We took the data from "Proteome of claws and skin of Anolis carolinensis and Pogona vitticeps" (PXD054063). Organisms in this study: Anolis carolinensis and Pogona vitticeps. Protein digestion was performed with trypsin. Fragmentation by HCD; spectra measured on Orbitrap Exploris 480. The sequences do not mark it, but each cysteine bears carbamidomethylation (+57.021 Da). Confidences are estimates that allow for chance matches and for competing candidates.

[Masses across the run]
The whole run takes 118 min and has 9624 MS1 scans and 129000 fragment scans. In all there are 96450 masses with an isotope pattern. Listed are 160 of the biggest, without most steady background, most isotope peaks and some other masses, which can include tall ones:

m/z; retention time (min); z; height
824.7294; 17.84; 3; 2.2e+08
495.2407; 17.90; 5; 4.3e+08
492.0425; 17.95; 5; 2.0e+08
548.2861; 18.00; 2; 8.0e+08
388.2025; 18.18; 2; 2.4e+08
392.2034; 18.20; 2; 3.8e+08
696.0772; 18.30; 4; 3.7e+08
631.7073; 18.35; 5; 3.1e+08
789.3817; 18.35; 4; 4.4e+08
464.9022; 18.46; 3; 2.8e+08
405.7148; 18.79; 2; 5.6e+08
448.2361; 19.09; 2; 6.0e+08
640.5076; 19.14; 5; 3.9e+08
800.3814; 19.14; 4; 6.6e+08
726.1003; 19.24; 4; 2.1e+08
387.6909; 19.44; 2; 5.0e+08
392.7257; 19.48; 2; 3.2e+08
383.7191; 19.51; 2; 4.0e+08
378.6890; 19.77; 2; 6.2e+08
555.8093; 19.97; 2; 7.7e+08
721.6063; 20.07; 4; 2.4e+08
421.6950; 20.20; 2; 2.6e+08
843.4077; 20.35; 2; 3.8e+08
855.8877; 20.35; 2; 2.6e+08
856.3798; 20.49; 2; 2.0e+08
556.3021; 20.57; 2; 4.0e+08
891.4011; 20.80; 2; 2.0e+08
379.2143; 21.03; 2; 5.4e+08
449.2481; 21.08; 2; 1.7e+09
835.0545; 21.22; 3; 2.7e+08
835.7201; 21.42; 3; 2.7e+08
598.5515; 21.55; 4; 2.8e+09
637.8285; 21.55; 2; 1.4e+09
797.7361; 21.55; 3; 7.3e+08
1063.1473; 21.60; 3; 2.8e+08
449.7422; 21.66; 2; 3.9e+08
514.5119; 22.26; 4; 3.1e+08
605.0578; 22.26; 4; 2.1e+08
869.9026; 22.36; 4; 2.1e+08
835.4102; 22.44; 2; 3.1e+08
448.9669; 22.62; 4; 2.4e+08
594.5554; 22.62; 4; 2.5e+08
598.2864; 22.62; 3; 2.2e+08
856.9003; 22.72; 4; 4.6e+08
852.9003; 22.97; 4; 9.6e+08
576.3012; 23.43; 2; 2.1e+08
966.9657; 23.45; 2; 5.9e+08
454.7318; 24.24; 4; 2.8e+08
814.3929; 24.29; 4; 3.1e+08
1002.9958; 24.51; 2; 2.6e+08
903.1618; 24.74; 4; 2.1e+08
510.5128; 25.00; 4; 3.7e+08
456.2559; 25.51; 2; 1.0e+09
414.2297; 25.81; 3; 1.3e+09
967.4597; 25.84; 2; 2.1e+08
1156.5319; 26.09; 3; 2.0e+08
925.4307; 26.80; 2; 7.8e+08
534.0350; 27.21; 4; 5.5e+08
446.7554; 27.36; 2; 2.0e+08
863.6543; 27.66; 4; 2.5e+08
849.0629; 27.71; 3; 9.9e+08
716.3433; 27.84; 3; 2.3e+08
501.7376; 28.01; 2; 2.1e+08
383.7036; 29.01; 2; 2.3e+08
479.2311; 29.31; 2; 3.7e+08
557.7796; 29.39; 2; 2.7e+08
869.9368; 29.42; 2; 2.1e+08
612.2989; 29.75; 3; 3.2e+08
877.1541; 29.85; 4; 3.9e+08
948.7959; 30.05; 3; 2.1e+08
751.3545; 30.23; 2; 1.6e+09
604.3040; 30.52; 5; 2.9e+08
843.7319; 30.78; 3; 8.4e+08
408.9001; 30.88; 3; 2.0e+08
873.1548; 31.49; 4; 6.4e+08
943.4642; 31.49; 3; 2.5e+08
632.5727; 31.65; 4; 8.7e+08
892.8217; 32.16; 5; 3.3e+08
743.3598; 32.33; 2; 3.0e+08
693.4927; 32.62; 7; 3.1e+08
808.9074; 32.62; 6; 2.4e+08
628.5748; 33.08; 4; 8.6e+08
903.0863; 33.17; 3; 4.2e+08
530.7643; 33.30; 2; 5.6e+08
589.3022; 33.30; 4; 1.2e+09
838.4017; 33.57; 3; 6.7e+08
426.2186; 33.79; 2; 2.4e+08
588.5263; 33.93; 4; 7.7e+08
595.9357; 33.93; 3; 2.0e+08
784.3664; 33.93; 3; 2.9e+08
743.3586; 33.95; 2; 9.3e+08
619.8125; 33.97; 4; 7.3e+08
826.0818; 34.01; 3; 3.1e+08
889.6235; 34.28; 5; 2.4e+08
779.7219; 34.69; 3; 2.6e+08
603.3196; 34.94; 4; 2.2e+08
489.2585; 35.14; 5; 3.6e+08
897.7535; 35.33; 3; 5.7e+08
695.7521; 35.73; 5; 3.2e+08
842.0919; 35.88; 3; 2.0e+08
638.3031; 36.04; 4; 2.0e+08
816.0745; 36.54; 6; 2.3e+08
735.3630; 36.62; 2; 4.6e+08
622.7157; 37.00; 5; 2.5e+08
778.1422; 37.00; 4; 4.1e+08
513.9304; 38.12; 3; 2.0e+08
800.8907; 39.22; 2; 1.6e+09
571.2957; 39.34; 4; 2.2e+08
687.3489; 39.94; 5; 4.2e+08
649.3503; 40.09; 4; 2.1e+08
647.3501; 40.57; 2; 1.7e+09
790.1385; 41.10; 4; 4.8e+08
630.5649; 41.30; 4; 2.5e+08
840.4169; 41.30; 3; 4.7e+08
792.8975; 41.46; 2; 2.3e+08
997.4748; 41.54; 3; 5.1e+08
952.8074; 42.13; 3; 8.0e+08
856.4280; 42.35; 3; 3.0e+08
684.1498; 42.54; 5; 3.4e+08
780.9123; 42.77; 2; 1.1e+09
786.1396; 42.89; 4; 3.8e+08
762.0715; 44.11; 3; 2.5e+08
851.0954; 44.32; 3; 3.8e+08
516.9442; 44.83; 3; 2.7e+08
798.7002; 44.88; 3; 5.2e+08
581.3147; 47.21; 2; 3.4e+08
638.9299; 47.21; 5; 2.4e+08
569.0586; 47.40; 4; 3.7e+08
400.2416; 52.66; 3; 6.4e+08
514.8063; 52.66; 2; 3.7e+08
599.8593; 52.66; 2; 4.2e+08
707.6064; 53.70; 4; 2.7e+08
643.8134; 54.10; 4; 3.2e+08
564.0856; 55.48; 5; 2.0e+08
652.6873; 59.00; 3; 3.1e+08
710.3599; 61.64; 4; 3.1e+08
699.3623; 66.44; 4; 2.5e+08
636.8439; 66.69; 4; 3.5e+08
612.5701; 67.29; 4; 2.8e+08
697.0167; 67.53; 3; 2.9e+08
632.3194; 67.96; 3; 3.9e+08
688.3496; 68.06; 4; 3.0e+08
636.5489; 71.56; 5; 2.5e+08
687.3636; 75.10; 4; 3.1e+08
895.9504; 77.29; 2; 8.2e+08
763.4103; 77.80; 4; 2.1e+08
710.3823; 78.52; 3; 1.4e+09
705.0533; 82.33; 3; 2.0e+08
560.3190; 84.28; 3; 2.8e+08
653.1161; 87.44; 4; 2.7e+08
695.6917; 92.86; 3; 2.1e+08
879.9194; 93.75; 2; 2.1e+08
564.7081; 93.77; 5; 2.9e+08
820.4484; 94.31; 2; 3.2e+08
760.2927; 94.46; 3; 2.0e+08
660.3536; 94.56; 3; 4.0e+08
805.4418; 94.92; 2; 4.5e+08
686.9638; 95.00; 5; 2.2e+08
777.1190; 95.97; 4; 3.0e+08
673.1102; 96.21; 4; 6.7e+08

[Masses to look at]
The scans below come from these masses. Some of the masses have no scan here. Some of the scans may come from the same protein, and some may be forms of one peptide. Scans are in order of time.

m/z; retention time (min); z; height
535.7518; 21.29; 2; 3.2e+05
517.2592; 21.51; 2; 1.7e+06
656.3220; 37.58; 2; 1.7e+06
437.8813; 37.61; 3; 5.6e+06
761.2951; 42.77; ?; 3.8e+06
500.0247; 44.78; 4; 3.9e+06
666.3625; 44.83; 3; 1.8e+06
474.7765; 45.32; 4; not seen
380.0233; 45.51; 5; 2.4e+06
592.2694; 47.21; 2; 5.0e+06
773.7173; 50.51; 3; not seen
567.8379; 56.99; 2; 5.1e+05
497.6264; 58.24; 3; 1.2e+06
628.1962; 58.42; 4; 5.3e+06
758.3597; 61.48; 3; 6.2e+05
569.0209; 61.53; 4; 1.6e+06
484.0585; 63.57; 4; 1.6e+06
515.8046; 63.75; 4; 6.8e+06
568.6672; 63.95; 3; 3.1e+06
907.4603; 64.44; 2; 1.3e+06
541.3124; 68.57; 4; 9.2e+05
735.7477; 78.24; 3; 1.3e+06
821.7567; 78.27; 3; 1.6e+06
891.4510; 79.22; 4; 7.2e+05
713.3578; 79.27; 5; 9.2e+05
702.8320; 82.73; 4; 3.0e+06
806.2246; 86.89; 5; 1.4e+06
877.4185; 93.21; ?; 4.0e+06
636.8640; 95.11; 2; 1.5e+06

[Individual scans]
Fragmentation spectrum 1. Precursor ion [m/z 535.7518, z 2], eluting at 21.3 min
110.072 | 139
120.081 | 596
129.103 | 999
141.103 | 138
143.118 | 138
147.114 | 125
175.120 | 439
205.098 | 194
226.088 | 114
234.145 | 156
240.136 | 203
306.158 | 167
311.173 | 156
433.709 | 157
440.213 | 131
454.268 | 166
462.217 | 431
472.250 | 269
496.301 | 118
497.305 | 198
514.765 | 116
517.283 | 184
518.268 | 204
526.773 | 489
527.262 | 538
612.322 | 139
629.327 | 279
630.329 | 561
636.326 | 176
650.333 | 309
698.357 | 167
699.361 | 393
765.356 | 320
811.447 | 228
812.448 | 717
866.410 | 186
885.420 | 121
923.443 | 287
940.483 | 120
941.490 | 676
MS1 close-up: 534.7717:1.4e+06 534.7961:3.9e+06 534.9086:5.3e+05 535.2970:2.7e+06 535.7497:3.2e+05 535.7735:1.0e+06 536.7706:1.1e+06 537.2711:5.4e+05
Annotated peaks:
ion	m/z
Imm-F	120.081
y1	175.120
y8++	462.217
b7	765.356
y5	650.333
y8	923.443
b2	205.098
y7	866.410
y2	306.158
y7++	433.709
Matches:
  FGTDSKEMR	99%
Protein: Titin (TTN, A0ABM5EUM0)

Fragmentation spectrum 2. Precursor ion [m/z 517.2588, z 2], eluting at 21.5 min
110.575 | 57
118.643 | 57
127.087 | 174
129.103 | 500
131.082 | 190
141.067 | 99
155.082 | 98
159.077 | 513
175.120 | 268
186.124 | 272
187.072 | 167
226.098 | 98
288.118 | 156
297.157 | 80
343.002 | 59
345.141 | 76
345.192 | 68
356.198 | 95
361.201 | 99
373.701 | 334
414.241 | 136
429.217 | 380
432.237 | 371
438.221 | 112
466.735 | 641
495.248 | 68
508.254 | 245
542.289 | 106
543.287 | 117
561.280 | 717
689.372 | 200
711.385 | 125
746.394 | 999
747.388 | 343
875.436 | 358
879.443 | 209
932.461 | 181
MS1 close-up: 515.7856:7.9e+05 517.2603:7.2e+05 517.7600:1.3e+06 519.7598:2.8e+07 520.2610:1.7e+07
Annotated peaks:
ion	m/z
y6	746.394
y4	561.280
y8++	466.735
b2	159.077
y7-H2O++	429.217
y3	432.237
y7	875.436
y6++	373.701
int(GK)	186.124
y1	175.120
prec-H2O++	508.254
y5	689.372
a2	131.082
y8	932.461
int(GE)	187.072
b3	288.118
y7++	438.221
b2-H2O	141.067
y2	361.201
b4	345.141
y5++	345.192
Matches:
  TGEGKEAWR	99%
Protein: Titin (TTN, A0ABM5EUM0)

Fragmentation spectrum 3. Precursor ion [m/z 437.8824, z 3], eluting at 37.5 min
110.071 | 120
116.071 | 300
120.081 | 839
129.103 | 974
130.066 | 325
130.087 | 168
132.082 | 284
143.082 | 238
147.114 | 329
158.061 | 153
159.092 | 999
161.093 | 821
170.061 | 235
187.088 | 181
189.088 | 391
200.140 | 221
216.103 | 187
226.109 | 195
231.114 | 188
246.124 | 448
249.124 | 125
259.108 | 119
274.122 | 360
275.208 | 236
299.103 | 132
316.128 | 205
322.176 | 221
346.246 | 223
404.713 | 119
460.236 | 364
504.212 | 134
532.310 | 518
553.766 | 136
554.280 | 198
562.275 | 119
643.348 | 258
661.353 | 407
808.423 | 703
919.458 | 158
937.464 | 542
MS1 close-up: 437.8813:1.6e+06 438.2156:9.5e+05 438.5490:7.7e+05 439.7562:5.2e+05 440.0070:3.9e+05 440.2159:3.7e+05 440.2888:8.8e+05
Annotated peaks:
ion	m/z
Imm-W	159.092
y1-H2O	129.103
Imm-F	120.081
a2	161.093
y7	808.423
y8	937.464
y5	532.310
int(SW-CO)	246.124
y6	661.353
b2	189.088
y8-H2O++	460.236
int(SW)	274.122
y1	147.114
y6-H2O	643.348
y2	275.208
y3	346.246
y6-H2O++	322.176
int(AK)	200.140
int(WE)	316.128
y1-NH3	130.087
y8-H2O	919.458
y9-NH3++	553.766
b4	504.212
y7++	404.713
y9++	562.275
Matches:
  TSWEFEGEAKK	99%
Protein: Titin (TTN, A0ABM5EUM0)

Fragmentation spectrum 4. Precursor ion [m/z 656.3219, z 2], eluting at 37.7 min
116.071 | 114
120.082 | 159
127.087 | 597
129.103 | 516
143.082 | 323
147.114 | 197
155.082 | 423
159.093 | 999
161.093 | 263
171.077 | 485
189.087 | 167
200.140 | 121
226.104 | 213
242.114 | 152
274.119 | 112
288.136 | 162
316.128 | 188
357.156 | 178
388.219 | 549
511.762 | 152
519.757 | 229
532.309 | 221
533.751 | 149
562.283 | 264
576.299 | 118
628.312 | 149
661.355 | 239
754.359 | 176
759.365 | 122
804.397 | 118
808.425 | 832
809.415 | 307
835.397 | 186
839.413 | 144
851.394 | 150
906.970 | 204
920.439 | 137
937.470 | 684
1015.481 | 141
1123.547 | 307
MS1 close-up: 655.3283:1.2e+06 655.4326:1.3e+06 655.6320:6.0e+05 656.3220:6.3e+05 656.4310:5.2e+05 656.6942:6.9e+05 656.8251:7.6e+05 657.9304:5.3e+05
Same neutral mass as scan 3, at another charge and at about the same time. The peaks in common include that scan's b2, y1, y5, y6, y7, y8 and y9++.
Annotated peaks:
ion	m/z
Imm-W	159.093
y7	808.425
y8	937.470
y1-H2O	129.103
b2-H2O	171.077
y9	1123.547
y9++	562.283
a2	161.093
y6	661.355
y5	532.309
y1	147.114
b3-H2O	357.156
b2	189.087
Imm-F	120.082
y8-NH3	920.439
int(AK)	200.140
int(SW)	274.119
Matches:
  TSWEFEGEAKK	90%
Protein: Titin (TTN, A0ABM5EUM0)

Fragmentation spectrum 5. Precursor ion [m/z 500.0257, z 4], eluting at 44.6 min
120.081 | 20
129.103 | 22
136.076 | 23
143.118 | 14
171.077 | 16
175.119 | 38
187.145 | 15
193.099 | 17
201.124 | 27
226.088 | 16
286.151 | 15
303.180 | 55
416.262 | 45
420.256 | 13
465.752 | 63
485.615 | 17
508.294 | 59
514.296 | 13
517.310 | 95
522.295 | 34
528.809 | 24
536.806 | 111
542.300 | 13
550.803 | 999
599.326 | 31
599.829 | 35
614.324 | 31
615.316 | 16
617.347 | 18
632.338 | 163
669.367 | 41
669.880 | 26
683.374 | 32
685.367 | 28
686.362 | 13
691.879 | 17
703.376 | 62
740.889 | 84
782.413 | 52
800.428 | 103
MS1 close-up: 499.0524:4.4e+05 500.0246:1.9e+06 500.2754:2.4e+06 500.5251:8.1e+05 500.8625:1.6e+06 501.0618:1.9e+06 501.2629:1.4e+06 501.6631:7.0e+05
Annotated peaks:
ion	m/z
b10++	550.803
y5	632.338
y7	800.428
y4	517.310
b14++	740.889
b8++	465.752
y6	703.376
y2	303.180
y7-H2O	782.413
y3	416.262
y1	175.119
b11++ M+1	599.829
b9++	522.295
b13++	683.374
y5-H2O	614.324
b11++	599.326
y6-H2O	685.367
Imm-F	120.081
y5-NH3	615.316
y2-NH3	286.151
Matches:
  VRAENRFGIGPPADTIQR	99%
Protein: Titin (TTN, A0ABM5EUM0)

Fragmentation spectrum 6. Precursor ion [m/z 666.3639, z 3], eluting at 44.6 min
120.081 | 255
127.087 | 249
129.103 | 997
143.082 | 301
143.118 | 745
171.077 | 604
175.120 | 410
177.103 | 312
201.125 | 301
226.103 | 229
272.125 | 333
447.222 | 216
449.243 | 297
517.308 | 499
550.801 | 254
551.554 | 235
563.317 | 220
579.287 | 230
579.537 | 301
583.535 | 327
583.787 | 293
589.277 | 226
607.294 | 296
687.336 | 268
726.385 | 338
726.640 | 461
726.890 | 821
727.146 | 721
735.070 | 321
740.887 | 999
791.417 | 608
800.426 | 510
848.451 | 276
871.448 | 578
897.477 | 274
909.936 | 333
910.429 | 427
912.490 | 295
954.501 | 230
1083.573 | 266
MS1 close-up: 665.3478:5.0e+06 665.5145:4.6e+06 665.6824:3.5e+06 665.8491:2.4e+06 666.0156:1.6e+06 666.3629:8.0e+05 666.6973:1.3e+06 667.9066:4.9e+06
Same neutral mass as scan 5, at another charge and at about the same time. Shared peaks include that scan's b10++, b14++, y1, y4 and y7.
Annotated peaks:
ion	m/z
b14++	740.887
b15++	791.417
y16++	871.448
y7	800.426
y4	517.308
y1	175.120
y8++	449.243
y8	897.477
b10-NH3	1083.573
b2-NH3++	120.081
b10++	550.801
y9	954.501
Matches:
  VRAENRFGIGPPADTIQR	90%
Protein: Titin (TTN, A0ABM5EUM0)

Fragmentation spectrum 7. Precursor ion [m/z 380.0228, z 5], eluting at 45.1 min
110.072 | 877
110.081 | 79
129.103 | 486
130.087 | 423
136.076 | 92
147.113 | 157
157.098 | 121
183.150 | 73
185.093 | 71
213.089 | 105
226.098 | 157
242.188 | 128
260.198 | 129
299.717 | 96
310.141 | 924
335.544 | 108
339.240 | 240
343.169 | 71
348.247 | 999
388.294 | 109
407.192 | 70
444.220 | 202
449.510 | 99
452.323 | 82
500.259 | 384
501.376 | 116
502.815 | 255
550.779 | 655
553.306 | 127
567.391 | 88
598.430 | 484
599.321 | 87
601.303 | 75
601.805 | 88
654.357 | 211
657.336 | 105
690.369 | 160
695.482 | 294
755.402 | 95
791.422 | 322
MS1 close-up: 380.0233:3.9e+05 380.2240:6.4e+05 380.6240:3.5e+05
Annotated peaks:
ion	m/z
y6++	348.247
int(PPD)	310.141
Imm-H	110.072
y1-H2O	129.103
y5	598.430
y1-NH3	130.087
y6	695.482
y9++	502.815
int(PIK)	339.240
int(TARD)	444.220
y1	147.113
y2	260.198
y2-H2O	242.188
y4	501.376
y3	388.294
y9+++	335.544
int(DP)	213.089
int(PIHPPD)	657.336
y5++	299.717
b7	755.402
b11++ M+1	601.805
int(PIKL)	452.323
b11++	601.303
b2-H2O	185.093
int(PPDP)	407.192
Matches:
  TTARDPIHPPDPPIKLK	99%
Protein: Titin (TTN, A0ABM5EUM0)

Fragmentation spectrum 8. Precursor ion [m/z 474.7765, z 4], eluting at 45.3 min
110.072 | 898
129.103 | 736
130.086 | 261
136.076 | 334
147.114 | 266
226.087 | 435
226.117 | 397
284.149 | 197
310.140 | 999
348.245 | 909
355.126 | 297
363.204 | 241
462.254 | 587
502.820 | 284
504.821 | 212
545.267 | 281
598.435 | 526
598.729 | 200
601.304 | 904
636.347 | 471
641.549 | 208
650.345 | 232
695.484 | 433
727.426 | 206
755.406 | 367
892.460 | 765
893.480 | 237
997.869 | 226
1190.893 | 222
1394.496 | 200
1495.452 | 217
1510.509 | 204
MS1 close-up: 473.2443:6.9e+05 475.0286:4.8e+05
The same neutral mass as scan 7, in a different charge state and at about the same time. Recurring here: scan 7's b7, b11++, y1, y5, y6, y6++ and y9++.
Annotated peaks:
ion	m/z
int(PPD)	310.140
y6++	348.245
b11++	601.304
Imm-H	110.072
b8	892.460
y1-H2O	129.103
y5	598.435
y6	695.484
b7	755.406
y9++	502.820
b5	545.267
y1	147.114
y1-NH3	130.086
Matches:
  TTARDPIHPPDPPIKLK	90%
Protein: Titin (TTN, A0ABM5EUM0)

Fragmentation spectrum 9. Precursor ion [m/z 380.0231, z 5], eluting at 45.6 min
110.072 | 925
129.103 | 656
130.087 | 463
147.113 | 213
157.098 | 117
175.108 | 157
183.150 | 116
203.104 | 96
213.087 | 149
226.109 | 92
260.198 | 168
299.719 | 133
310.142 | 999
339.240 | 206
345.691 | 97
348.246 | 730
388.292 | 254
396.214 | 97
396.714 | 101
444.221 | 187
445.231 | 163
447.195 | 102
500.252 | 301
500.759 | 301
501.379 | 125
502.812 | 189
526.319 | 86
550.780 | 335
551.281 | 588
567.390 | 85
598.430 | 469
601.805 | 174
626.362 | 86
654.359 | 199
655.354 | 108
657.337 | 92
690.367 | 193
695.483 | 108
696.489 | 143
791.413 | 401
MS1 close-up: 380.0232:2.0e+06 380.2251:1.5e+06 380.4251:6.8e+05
The same precursor as scan 7 and at about the same time. Shared peaks include scan 7's y2, y3, y4, y5, y5++, y6, y6++ and y9++.
Annotated peaks:
ion	m/z
int(PPD)	310.142
Imm-H	110.072
y6++	348.246
y1-H2O	129.103
y5	598.430
y1-NH3	130.087
y3	388.292
y1	147.113
int(PIK)	339.240
y9++	502.812
int(TARD)	444.221
y2	260.198
a2	175.108
y5++	299.719
y4	501.379
y6	695.483
b2	203.104
int(PIHPPD)	657.337
Matches:
  TTARDPIHPPDPPIKLK	99%
Protein: Titin (TTN, A0ABM5EUM0)

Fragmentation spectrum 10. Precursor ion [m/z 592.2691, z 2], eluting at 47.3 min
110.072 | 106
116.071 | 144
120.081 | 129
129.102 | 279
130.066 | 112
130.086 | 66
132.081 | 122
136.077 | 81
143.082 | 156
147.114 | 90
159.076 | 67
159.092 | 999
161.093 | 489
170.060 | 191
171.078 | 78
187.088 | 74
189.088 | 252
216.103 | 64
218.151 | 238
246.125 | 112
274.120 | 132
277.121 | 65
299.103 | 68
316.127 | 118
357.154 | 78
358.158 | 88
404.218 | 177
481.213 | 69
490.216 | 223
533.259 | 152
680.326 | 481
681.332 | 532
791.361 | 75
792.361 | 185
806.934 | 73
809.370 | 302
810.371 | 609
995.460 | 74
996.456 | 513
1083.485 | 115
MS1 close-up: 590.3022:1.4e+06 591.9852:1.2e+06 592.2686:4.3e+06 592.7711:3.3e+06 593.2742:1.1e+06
Compared with scan 3, the neutral mass is about 128.10 Da lighter. The peaks in common include that scan's b2 and y1. Shifted by that mass: that scan's y3 to 218.151 (y2 here), y5 to 404.218 (y4 here), y6 to 533.259 (y5 here), y7 to 680.326 (y6 here), y8 to 809.370 (y7 here).
Annotated peaks:
ion	m/z
Imm-W	159.092
a2	161.093
y6	680.326
y7	809.370
y1-H2O	129.102
b2	189.088
y2	218.151
y4	404.218
y5	533.259
int(SW)	274.120
Imm-F	120.081
int(SW-CO)	246.125
y1	147.114
b3-H2O	357.154
b2-H2O	171.078
y7-H2O	791.361
y8	995.460
y1-NH3	130.086
int(EF)	277.121
Matches:
  TSWEFEGEAK	99%
Protein: Titin (TTN, A0ABM5EUM0)

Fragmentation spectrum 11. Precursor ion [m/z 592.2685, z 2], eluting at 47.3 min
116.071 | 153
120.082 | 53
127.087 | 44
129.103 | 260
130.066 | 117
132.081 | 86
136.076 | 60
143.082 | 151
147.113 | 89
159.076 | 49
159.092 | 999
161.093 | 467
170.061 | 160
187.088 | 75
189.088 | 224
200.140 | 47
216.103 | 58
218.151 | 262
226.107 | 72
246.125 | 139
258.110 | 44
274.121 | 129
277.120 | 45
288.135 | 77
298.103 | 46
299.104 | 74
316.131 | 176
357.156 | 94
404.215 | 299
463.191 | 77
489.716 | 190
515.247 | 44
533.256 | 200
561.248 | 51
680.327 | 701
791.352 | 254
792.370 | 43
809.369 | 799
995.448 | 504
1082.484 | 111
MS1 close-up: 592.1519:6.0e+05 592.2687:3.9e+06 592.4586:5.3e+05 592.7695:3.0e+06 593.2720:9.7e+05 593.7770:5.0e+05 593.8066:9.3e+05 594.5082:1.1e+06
The same precursor as scan 10 and at about the same time. The peaks in common include scan 10's b2, y1, y2, y4, y5, y6, y7 and y8.
Annotated peaks:
ion	m/z
Imm-W	159.092
y7	809.369
y6	680.327
y8	995.448
a2	161.093
y4	404.215
y2	218.151
y1-H2O	129.103
y7-H2O	791.352
b2	189.088
y5	533.256
y8-NH3++	489.716
int(WE)	316.131
int(SW-CO)	246.125
int(SW)	274.121
y9	1082.484
b3-H2O	357.156
y1	147.113
int(WE-CO)	288.135
Imm-F	120.082
y2-H2O	200.140
int(EF)	277.120
y5-H2O	515.247
int(GEA)	258.110
Matches:
  TSWEFEGEAK	99%
Protein: Titin (TTN, A0ABM5EUM0)

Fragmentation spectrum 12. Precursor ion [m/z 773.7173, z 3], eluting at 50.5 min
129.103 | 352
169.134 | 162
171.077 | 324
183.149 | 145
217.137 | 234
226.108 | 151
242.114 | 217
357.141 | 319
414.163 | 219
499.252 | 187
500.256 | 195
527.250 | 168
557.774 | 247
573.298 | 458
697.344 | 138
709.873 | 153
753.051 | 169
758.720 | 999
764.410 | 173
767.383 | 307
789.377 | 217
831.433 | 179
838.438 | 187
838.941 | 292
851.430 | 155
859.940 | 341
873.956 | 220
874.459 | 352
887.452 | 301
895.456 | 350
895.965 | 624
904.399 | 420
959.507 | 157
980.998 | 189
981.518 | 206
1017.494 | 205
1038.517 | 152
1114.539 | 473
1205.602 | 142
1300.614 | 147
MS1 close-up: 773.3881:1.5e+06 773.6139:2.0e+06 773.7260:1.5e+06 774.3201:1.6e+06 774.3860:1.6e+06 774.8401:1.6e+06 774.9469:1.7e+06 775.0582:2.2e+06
Annotated peaks:
ion	m/z
y10	1114.539
y5	573.298
y8	904.399
y10++	557.774
a2	217.137
y7	789.377
y9	1017.494
b7-H2O	831.433
y12	1300.614
b11	1205.602
Matches:
  IMAQNKYGIGEPLDSEPETAR	90%
Protein: Titin (TTN, A0ABM5EUM0)

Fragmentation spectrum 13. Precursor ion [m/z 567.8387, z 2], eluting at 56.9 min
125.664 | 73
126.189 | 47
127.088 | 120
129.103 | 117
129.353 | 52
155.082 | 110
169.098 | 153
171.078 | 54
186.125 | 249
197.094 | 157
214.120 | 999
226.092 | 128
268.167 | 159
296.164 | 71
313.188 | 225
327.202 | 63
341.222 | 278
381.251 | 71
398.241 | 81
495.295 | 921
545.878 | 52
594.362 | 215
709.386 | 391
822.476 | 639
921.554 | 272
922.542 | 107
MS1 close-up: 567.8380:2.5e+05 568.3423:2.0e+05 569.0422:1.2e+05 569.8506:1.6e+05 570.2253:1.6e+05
Annotated peaks:
ion	m/z
b2	214.120
y5	495.295
y8	822.476
y7	709.386
y3	341.222
y9	921.554
a2	186.125
b3	313.188
y6	594.362
b2-NH3	197.094
int(PG-CO)	127.088
y1-H2O	129.103
int(PG)	155.082
y4	398.241
b3-NH3	296.164
int(NVL)	327.202
Matches:
  VNVLDVPGPPK	90%
Protein: Titin (TTN, A0ABM5EUM0)

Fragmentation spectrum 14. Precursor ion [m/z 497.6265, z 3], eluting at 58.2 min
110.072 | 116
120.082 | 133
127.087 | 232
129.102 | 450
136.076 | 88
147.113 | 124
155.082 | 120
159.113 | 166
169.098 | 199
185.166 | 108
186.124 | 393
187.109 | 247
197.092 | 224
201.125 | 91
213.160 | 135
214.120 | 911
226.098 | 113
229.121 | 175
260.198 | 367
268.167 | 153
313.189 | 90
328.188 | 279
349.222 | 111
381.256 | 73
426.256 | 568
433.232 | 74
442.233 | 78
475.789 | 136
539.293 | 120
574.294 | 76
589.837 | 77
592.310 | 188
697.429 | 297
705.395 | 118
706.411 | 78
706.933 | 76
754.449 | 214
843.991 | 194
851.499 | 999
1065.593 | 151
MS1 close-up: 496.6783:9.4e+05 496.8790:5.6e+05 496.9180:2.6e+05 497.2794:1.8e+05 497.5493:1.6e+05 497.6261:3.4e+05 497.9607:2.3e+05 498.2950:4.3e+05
Against scan 13, the neutral mass is about 356.19 Da heavier. Shared peaks include scan 13's b2 and b3. Moved by the same mass: that scan's y3 to 697.429 (y6 here), y4 to 754.449 (y7 here), y5 to 851.499 (y8 here), y7 to 1065.593 (y10 here).
Annotated peaks:
ion	m/z
y8	851.499
b2	214.120
y8++	426.256
y1-H2O	129.102
a2	186.124
y2	260.198
y6	697.429
int(VLD)	328.188
int(PG-CO)	127.087
b2-NH3	197.092
y7	754.449
int(PGPPKD)	592.310
int(LD)	229.121
y10	1065.593
y9++	475.789
int(VL)	213.160
y1	147.113
int(PG)	155.082
y6++	349.222
int(VL-CO)	185.166
int(LD-CO)	201.125
b3	313.189
int(NVLD)	442.233
y11++	589.837
Matches:
  VNVLDVPGPPKDLK	99%
Protein: Titin (TTN, A0ABM5EUM0)

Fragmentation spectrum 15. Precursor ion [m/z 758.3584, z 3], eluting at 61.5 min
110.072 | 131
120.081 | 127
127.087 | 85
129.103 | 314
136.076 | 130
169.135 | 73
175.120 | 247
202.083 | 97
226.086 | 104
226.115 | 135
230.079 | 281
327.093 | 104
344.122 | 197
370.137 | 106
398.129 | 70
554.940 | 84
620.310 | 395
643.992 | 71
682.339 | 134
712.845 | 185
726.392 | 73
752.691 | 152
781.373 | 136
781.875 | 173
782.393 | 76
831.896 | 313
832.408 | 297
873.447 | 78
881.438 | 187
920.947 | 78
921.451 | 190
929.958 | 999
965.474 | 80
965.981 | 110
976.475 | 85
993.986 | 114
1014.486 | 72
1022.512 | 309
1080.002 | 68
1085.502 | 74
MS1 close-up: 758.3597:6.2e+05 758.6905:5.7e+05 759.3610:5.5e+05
Annotated peaks:
ion	m/z
y14++	929.958
y12++	831.896
y17++	1022.512
b2	230.079
y1	175.120
b4	344.122
y14-NH3++	921.451
y13++	881.438
y10++	712.845
y11++ M+1	781.875
prec-NH3+++	752.691
y11++	781.373
Imm-H	110.072
Imm-Y	136.076
y16++	993.986
y15++ M+1	965.981
b4-NH3	327.093
a2	202.083
y15++	965.474
y14-H2O++	920.947
b5-NH3	398.129
y18++	1080.002
Matches:
  NDGGAPVTHYNIECLRWDR	99%
Protein: Titin (TTN, A0ABM5EUM0)

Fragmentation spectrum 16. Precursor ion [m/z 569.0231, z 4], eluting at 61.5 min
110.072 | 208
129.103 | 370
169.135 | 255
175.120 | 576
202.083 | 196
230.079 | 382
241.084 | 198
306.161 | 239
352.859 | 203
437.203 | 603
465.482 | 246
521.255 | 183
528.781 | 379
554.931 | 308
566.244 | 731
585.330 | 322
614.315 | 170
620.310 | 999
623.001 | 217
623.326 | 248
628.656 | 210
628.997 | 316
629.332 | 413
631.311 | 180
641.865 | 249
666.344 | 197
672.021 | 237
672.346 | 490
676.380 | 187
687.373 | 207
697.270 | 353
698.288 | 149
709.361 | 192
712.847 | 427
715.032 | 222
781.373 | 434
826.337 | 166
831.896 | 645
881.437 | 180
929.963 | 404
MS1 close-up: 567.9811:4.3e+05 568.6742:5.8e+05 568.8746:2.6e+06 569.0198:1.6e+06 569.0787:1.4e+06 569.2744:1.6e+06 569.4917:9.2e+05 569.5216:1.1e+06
The same neutral mass as scan 15, in a different charge state and at about the same time. Shared peaks include that scan's b2, y1, y10++, y11++, y12++, y13++ and y14++.
Annotated peaks:
ion	m/z
y14+++	620.310
y12++	831.896
y1	175.120
y11++	781.373
y10++	712.847
y14++	929.963
b2	230.079
y12+++	554.931
Imm-H	110.072
a2	202.083
y11+++	521.255
y9++	631.311
y13++	881.437
y4-H2O	614.315
Matches:
  NDGGAPVTHYNIECLRWDR	90%
Protein: Titin (TTN, A0ABM5EUM0)

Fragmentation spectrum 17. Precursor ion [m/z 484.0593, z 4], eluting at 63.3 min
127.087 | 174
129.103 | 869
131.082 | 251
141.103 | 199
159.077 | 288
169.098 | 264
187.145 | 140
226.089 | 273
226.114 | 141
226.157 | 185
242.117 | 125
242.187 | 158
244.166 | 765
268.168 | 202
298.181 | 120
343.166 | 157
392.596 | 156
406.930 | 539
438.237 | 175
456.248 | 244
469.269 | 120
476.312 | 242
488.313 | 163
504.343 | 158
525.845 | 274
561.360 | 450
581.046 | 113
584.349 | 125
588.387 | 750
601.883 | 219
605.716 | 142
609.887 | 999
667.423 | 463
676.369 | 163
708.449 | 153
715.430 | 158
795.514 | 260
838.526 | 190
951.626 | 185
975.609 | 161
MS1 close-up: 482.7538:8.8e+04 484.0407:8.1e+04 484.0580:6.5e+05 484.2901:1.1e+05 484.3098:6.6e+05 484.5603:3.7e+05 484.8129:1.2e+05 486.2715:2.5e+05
Annotated peaks:
ion	m/z
y11++	609.887
y1-H2O	129.103
y2	244.166
y11+++	406.930
y6	667.423
y10++	561.360
b2	159.077
y9++	525.845
int(PA)	169.098
a2	131.082
b5-H2O	456.248
y8++	476.312
int(PAV)	268.168
int(PA-CO)	141.103
y7	838.526
y2-H2O	226.157
y8	951.626
int(IK)	242.187
b7	715.430
b4-H2O	343.166
b6-H2O	584.349
b3-H2O	242.117
Matches:
  TGTTIKIPAVIK[Carbamyl]GRPIPK	40%
Protein: Titin (TTN, A0ABM5EUM0), if the peptide is right

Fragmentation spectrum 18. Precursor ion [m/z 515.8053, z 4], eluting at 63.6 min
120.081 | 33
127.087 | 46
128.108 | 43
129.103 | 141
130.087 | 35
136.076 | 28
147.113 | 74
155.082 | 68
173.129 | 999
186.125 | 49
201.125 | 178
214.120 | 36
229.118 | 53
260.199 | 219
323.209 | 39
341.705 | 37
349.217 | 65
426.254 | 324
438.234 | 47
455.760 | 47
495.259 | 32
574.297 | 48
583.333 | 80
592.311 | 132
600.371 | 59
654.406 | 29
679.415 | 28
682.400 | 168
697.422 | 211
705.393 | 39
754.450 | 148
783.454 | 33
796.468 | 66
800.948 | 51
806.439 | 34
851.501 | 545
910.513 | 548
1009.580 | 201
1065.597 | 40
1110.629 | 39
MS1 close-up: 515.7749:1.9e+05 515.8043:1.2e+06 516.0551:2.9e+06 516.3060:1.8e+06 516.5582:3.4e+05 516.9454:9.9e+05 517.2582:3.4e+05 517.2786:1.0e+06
Against scan 14, the neutral mass is about 569.33 Da heavier. Shared peaks include scan 14's y1, y2, y6, y6++, y7, y8, y8++ and y10. Shifted by that mass: that scan's b2 to 783.454 (b7 here).
Annotated peaks:
ion	m/z
a2	173.129
y8	851.501
y8++	426.254
y2	260.199
y6	697.422
b2	201.125
y7	754.450
y1-H2O	129.103
int(PGPPKD)	592.311
y1	147.113
int(PG)	155.082
y6++	349.217
y5	600.371
int(LD)	229.118
int(VN-CO)	186.125
int(PPKD)	438.234
int(PG-CO)	127.087
y10	1065.597
int(PPK)	323.209
b10	1110.629
int(VN)	214.120
y1-NH3	130.087
b7	783.454
y6-H2O	679.415
Matches:
  TVNVRVNVLDVPGPPKDLK	99%
Protein: Titin (TTN, A0ABM5EUM0)

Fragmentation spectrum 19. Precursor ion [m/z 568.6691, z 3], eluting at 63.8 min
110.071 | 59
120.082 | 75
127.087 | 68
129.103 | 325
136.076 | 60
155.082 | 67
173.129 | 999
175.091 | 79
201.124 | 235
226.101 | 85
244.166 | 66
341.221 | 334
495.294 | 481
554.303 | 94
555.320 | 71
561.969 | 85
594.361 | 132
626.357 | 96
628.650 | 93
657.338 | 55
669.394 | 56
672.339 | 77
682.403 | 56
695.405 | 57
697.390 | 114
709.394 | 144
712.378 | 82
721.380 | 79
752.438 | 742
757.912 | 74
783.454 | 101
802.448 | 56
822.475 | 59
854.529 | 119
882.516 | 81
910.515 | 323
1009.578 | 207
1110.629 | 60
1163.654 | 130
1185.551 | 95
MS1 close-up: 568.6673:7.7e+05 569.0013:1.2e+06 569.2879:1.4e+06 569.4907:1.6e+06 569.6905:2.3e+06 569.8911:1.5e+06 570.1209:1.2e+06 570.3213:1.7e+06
Against scan 18, the neutral mass is about 356.21 Da lighter. Recurring here: scan 18's b2, b7 and b10. Moved by the same mass: scan 18's y5 to 244.166 (y2 here), y6 to 341.221 (y3 here), y8 to 495.294 (y5 here), y10 to 709.394 (y7 here).
Annotated peaks:
ion	m/z
a2	173.129
y14++	752.438
y5	495.294
y3	341.221
y1-H2O	129.103
b2	201.124
y7	709.394
y6	594.361
a8	854.529
b7	783.454
b8	882.516
int(PG-CO)	127.087
int(PG)	155.082
y2	244.166
b10	1110.629
y8	822.475
Matches:
  TVNVRVNVLDVPGPPK	99%
Protein: Titin (TTN, A0ABM5EUM0)

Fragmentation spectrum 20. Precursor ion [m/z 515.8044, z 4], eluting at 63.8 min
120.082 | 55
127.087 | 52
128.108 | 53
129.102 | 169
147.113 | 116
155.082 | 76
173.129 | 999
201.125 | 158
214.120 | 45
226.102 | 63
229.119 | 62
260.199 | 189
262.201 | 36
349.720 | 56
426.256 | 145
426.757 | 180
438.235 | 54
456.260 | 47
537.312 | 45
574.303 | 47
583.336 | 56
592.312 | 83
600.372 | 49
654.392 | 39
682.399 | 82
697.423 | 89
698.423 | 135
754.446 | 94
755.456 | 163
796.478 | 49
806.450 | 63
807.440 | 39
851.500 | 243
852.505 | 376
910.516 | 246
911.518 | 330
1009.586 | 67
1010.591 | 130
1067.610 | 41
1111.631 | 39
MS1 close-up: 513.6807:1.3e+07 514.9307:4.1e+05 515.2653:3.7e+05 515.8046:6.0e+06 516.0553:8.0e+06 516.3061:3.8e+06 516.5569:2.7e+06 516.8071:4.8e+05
Same precursor as scan 18 and at about the same time. The peaks in common include scan 18's b2, y1, y2, y5, y6, y7, y8 and y8++.
Annotated peaks:
ion	m/z
a2	173.129
y8	851.500
y2	260.199
y1-H2O	129.102
b2	201.125
y8++	426.256
y1	147.113
y7	754.446
y6	697.423
int(PGPPKD)	592.312
b13++	682.399
int(PG)	155.082
int(LD)	229.119
y5-NH3	583.336
int(PPKD)	438.235
int(PG-CO)	127.087
y5	600.372
int(VN)	214.120
Matches:
  TVNVRVNVLDVPGPPKDLK	90%
Protein: Titin (TTN, A0ABM5EUM0)

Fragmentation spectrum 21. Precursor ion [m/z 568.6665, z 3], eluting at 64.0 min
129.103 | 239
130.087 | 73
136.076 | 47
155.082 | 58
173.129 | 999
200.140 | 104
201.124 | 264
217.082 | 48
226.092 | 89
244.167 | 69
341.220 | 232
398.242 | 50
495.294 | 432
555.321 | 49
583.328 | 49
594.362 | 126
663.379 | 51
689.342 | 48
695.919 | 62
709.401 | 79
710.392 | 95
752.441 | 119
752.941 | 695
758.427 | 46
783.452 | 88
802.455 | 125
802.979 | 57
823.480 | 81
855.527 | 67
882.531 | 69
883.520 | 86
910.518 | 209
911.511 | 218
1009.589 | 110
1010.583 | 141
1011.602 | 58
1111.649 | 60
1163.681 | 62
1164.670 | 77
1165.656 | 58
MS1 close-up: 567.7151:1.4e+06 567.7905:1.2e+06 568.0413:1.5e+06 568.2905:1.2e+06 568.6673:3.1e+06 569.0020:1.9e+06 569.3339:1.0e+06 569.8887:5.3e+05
Same precursor as scan 19 and at about the same time. Shared peaks include that scan's b7, b8, y2, y3, y5, y6, y7 and y14++.
Annotated peaks:
ion	m/z
a2	173.129
y5	495.294
b2	201.124
y1-H2O	129.103
y3	341.220
y6	594.362
y14++	752.441
b7	783.452
y7	709.401
y1-NH3	130.087
b8	882.531
y2	244.167
int(PG)	155.082
y4	398.242
Matches:
  TVNVRVNVLDVPGPPK	99%
Protein: Titin (TTN, A0ABM5EUM0)

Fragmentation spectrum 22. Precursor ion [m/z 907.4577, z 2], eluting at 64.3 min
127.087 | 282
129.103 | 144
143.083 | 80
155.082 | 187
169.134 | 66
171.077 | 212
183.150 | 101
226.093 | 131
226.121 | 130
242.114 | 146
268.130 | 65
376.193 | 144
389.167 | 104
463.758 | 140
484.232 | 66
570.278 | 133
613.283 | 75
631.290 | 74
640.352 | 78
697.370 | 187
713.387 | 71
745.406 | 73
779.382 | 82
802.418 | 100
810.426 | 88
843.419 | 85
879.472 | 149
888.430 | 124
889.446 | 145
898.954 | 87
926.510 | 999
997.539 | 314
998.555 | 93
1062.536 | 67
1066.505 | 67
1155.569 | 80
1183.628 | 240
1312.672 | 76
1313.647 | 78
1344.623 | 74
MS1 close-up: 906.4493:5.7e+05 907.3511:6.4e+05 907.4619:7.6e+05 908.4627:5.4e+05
Annotated peaks:
ion	m/z
y9	926.510
y10	997.539
y11	1183.628
y4	376.193
y9++	463.758
b4	389.167
prec-NH3++	898.954
y12	1312.672
b6-H2O	613.283
b6	631.290
y13++	713.387
b5-H2O	484.232
Matches:
  SSVDLEWAPPLKDGGSR	90%
Protein: Titin (TTN, A0ABM5EUM0)

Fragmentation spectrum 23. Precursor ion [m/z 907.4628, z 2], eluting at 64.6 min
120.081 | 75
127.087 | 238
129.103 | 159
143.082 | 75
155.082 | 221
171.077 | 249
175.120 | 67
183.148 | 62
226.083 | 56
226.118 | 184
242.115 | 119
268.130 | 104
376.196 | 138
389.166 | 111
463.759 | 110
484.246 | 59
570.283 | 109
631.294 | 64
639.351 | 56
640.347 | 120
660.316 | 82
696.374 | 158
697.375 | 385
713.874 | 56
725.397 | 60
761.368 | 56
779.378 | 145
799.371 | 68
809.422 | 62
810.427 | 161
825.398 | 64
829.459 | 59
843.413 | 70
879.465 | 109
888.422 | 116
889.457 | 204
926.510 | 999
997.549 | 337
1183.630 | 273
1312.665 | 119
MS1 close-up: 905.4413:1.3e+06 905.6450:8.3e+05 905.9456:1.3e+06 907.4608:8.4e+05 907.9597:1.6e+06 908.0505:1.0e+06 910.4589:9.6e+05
Same precursor as scan 22 and at about the same time. Shared peaks include that scan's b4, b6, y4, y9, y9++, y10, y11 and y12.
Annotated peaks:
ion	m/z
y9	926.510
y10	997.549
y11	1183.630
y4	376.196
y12	1312.665
b8	888.422
b4	389.166
y9++	463.759
b7-H2O	799.371
y1	175.120
b6	631.294
b5-H2O	484.246
y8	829.459
Matches:
  SSVDLEWAPPLKDGGSR	99%
Protein: Titin (TTN, A0ABM5EUM0)

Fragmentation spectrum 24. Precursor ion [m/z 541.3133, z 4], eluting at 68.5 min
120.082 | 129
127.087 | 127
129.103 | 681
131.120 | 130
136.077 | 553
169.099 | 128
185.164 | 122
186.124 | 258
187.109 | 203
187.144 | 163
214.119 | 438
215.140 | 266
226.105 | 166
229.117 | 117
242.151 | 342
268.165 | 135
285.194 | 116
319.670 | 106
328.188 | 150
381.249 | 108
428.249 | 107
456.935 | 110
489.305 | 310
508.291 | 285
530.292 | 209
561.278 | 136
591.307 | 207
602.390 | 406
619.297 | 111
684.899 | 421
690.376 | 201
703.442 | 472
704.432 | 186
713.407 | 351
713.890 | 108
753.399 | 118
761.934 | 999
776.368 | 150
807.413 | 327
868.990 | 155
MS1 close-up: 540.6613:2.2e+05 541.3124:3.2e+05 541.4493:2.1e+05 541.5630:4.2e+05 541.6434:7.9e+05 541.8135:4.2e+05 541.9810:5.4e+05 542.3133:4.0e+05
Compared with scan 14, this peptide measures about 671.37 Da heavier. Shared peaks include that scan's b2. Moved by the same mass, divided by the ion's charge: that scan's y6++ to 684.899 (y12++ here), y8++ to 761.934 (y14++ here).
Annotated peaks:
ion	m/z
y14++	761.934
b2	214.119
y12++	684.899
y13++	713.407
y14+++	508.291
a2	186.124
y5	591.307
y6	690.376
y16++	868.990
int(VLD)	328.188
a3	285.194
y12+++	456.935
Matches:
  VNVLDVPGPPKDLKVSDITR	90%
Protein: Titin (TTN, A0ABM5EUM0)

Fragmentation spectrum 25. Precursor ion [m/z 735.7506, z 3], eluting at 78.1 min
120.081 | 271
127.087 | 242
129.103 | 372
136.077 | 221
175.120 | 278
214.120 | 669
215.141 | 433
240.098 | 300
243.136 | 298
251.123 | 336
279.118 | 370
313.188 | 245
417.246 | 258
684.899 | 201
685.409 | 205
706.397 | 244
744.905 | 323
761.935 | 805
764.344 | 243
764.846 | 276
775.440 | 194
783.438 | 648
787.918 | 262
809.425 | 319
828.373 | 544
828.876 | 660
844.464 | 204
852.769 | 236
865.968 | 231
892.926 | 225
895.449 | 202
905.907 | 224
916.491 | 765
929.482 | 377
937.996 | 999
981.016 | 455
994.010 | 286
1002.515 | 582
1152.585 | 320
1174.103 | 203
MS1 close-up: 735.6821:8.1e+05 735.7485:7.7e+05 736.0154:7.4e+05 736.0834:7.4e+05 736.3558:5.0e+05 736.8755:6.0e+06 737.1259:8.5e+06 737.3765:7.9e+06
Annotated peaks:
ion	m/z
b2	214.120
y14++	783.438
y1	175.120
b3	313.188
y12++	706.397
Matches:
  VNVLDVPGPPK[Carbamyl]DLKVSDITR	30%
Protein: Titin (TTN, A0ABM5EUM0), if the peptide is right

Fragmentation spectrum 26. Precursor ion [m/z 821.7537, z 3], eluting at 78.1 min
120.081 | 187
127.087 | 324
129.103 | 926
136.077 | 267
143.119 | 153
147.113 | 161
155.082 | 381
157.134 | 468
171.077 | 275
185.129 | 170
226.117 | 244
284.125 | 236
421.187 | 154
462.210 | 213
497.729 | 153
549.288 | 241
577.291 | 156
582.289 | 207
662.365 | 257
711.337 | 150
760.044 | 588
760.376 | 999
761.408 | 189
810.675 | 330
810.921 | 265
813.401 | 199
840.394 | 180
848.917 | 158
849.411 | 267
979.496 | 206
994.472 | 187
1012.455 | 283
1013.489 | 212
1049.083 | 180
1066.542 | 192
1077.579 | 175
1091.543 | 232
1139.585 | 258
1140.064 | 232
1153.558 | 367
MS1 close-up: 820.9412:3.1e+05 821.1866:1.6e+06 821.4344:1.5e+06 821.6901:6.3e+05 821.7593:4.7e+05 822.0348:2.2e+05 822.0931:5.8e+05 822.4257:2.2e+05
Annotated peaks:
ion	m/z
y21+++ M+1	760.376
y1-H2O	129.103
y21+++	760.044
a2	157.134
y10	1153.558
y5	662.365
y4	549.288
int(PGE)	284.125
int(PGEANI)	582.289
y8	979.496
y9	1066.542
y15-NH3++	840.394
b2	185.129
y1	147.113
y15++	848.917
y10++	577.291
y3	421.187
Matches:
  ALPGEANIEETAISSSMVIKNCK isolated at M+1	85%
Protein: Titin (TTN, A0ABM5EUM0)

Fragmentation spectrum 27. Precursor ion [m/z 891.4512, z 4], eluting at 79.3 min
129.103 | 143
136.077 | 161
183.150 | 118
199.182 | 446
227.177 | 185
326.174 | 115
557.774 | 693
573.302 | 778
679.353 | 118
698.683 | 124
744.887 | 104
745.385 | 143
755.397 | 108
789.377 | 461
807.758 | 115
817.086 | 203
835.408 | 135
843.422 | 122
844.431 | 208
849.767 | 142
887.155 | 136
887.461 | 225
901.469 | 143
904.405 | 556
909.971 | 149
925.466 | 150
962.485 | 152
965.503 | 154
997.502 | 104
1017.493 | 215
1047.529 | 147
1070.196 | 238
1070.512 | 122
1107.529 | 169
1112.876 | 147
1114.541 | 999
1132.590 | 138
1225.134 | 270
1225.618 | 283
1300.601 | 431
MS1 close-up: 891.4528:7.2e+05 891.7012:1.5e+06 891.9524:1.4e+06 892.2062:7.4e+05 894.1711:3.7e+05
Relative to scan 12, the neutral mass is about 1243.65 Da heavier. Shared peaks include scan 12's y5, y7, y8, y9, y10, y10++ and y12.
Annotated peaks:
ion	m/z
y10	1114.541
y5	573.302
y10++	557.774
y8	904.405
y7	789.377
a2	199.182
y12	1300.601
b21++	1225.134
y9	1017.493
b14++	844.431
b21+++	817.086
b2	227.177
Imm-Y	136.077
b16++	965.503
b24+++	925.466
y29+++	1112.876
b15++	901.469
b12++ M+1	745.385
b6	679.353
int(PLD)	326.174
b26+++	997.502
b12++	744.887
Matches:
  LLEGHEYVFRIMAQNKYGIGEPLDSEPETAR	90%
Protein: Titin (TTN, A0ABM5EUM0)

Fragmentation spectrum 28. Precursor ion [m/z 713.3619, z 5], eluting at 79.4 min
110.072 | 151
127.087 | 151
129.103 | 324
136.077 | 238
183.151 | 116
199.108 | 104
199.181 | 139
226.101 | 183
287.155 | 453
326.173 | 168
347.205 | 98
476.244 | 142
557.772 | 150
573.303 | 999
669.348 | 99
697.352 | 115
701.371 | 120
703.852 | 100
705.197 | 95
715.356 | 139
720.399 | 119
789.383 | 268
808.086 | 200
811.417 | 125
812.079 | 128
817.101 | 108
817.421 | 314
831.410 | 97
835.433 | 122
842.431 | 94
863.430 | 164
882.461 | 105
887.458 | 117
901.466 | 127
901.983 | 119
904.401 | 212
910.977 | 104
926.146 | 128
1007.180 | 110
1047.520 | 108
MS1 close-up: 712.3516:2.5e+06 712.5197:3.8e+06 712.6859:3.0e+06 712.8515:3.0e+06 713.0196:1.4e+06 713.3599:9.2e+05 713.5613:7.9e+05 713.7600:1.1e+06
The same neutral mass as scan 27, in a different charge state and at about the same time. The peaks in common include scan 27's b15++, y5, y7, y8 and y10++.
Annotated peaks:
ion	m/z
y5	573.303
y5++	287.155
y7	789.383
Imm-Y	136.077
y8	904.401
int(PLD)	326.173
Imm-H	110.072
y10++	557.772
y4	476.244
a2	199.181
b15++	901.466
b14-H2O++	835.433
y3	347.205
Matches:
  LLEGHEYVFRIMAQNKYGIGEPLDSEPETAR	60%
Protein: Titin (TTN, A0ABM5EUM0), if the peptide is right

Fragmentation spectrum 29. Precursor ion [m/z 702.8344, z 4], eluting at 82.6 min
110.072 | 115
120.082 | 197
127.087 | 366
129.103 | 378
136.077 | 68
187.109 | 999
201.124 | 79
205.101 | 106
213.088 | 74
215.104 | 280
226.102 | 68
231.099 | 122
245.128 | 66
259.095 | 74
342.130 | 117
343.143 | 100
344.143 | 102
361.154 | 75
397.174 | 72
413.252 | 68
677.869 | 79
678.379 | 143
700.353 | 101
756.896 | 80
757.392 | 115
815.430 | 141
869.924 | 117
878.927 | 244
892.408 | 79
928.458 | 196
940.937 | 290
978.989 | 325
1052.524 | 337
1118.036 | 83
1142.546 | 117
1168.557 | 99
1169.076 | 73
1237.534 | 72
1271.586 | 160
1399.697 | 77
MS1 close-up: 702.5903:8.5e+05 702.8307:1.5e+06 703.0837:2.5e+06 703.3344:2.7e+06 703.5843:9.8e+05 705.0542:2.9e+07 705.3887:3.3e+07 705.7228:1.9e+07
Annotated peaks:
ion	m/z
a2	187.109
y1-H2O	129.103
y17++	1052.524
y16++	978.989
b2	215.104
y14++	878.927
Imm-F	120.082
y15++	928.458
y10	1271.586
int(ET)	231.099
y14-H2O++	869.924
y9	1142.546
y12++ M+1	757.392
b3	344.143
y11++	700.353
y19++	1168.557
y18++	1118.036
y12++	756.896
int(TV)	201.124
y11	1399.697
int(EE)	259.095
int(ET-H2O)	213.088
Imm-Y	136.077
Matches:
  DVEETMFTVEDLKEGDEYEFRVK	99%
Protein: Titin (TTN, A0ABM5EUM0)

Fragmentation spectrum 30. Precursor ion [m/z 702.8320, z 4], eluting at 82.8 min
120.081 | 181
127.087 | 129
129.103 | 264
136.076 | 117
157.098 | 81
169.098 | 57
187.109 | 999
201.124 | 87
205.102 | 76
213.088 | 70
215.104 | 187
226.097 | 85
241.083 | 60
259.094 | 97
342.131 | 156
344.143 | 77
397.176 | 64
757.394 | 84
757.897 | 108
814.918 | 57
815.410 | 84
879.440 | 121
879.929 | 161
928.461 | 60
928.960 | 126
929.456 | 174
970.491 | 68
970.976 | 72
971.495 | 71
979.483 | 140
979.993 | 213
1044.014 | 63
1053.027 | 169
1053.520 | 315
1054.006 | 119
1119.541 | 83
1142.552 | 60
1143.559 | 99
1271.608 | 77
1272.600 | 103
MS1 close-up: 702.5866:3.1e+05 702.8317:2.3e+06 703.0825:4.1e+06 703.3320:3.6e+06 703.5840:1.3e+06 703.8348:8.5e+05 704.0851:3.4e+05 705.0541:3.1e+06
The same precursor as scan 29 and at about the same time. The peaks in common include that scan's b2, b3, y9, y10 and y15++.
Annotated peaks:
ion	m/z
a2	187.109
y1-H2O	129.103
b2	215.104
Imm-F	120.081
y15++ M+2	929.456
y15++ M+1	928.960
Imm-Y	136.076
y10 M+1	1272.600
b3	344.143
y10	1271.608
y7 M+1	971.495
y7	970.491
y17-NH3++	1044.014
y15++	928.461
y9	1142.552
Matches:
  DVEETMFTVEDLKEGDEYEFRVK	90%
Protein: Titin (TTN, A0ABM5EUM0)

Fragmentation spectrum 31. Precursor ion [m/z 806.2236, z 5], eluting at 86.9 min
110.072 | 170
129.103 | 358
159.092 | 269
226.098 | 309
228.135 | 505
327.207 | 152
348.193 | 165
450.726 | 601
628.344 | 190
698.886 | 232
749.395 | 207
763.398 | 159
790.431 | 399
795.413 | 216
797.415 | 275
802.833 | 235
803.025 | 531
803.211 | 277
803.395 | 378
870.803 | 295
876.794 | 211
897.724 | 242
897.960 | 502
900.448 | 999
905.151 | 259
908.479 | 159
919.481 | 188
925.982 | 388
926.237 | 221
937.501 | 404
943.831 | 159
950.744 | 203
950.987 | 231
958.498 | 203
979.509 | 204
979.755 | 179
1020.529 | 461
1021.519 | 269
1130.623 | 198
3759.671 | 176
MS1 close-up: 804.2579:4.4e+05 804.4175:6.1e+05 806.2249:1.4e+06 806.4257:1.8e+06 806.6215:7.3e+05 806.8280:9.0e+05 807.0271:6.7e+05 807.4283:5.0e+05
Annotated peaks:
ion	m/z
y9	900.448
y9++	450.726
b2	228.135
y8	803.395
y1-H2O	129.103
Imm-W	159.092
b25+++	876.794
Imm-H	110.072
y4	348.193
b3	327.207
Matches:
  LNVLGRPGPPEGPIKFEAISADHMTISWLPPKDDGGSK	60%
Protein: Titin (TTN, A0ABM5EUM0), if the peptide is right

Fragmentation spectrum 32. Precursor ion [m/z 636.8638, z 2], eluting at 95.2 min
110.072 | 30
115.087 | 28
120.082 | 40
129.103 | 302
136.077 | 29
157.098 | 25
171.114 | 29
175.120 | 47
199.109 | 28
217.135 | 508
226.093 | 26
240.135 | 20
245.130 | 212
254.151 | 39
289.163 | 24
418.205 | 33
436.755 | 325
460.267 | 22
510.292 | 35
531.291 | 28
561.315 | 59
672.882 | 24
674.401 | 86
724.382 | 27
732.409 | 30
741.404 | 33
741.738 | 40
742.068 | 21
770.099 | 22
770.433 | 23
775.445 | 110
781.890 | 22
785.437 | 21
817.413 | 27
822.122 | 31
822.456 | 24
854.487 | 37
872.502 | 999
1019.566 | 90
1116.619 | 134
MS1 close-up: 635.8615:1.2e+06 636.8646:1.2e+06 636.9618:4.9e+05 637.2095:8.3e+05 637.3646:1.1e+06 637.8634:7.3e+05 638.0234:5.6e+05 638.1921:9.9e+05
Annotated peaks:
ion	m/z
y7	872.502
int(PF-CO)	217.135
y7++	436.755
a2	129.103
int(PF)	245.130
y9	1116.619
y6	775.445
y8	1019.566
y5	674.401
y4	561.315
y1	175.120
Imm-F	120.082
b3	254.151
y7-H2O	854.487
y8++	510.292
int(PT-CO)	171.114
int(PT)	199.109
b2	157.098
y3	460.267
Matches:
  GVPFPTLTWVR	99%
Protein: Titin (TTN, A0ABM5EUM0)

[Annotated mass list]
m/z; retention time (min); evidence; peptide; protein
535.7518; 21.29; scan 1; FGTDSKEMR; TTN
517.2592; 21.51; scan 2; TGEGKEAWR; TTN
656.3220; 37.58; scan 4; TSWEFEGEAKK; TTN
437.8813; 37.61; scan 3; TSWEFEGEAKK; TTN
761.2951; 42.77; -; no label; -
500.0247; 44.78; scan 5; VRAENRFGIGPPADTIQR; TTN
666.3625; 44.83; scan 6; VRAENRFGIGPPADTIQR; TTN
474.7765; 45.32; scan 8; TTARDPIHPPDPPIKLK; TTN
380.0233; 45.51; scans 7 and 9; TTARDPIHPPDPPIKLK; TTN
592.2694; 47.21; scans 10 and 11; TSWEFEGEAK; TTN
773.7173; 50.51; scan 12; IMAQNKYGIGEPLDSEPETAR; TTN
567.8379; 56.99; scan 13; VNVLDVPGPPK; TTN
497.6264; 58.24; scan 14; VNVLDVPGPPKDLK; TTN
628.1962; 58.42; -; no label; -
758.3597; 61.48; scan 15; NDGGAPVTHYNIECLRWDR; TTN
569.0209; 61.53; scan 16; NDGGAPVTHYNIECLRWDR; TTN
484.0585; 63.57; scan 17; TGTTIKIPAVIK[Carbamyl]GRPIPK (only a guess); TTN, if the peptide is right
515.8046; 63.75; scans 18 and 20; TVNVRVNVLDVPGPPKDLK; TTN
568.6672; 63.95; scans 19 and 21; TVNVRVNVLDVPGPPK; TTN
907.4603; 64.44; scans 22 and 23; SSVDLEWAPPLKDGGSR; TTN
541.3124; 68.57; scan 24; VNVLDVPGPPKDLKVSDITR; TTN
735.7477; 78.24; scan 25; VNVLDVPGPPK[Carbamyl]DLKVSDITR (only a guess); TTN, if the peptide is right
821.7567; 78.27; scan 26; ALPGEANIEETAISSSMVIKNCK isolated at M+1; TTN
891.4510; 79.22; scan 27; LLEGHEYVFRIMAQNKYGIGEPLDSEPETAR; TTN
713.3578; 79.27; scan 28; LLEGHEYVFRIMAQNKYGIGEPLDSEPETAR (uncertain); TTN, if the peptide is right
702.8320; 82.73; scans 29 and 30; DVEETMFTVEDLKEGDEYEFRVK; TTN
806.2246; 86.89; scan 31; LNVLGRPGPPEGPIKFEAISADHMTISWLPPKDDGGSK (uncertain); TTN, if the peptide is right
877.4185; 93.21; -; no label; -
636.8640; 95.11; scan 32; GVPFPTLTWVR; TTN

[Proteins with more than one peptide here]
- Scans 1, 2, 3, 4, 5, 6, 7, 8, 9, 10, 11, 12, 13, 14, 15, 16, 18, 19, 20, 21, 22, 23, 24, 26, 27, 29, 30 and 32: 18 peptides of Titin (TTN, A0ABM5EUM0). These scans cover residues 17918-17928, 17976-18000, 18060-18094, 18112-18139, 18145-18167, 18217-18227, 18277-18285, 18356-18386, 18510-18526 and 18639-18661 of its 35318 residues. Scans 17, 25, 28 and 31 may belong here too.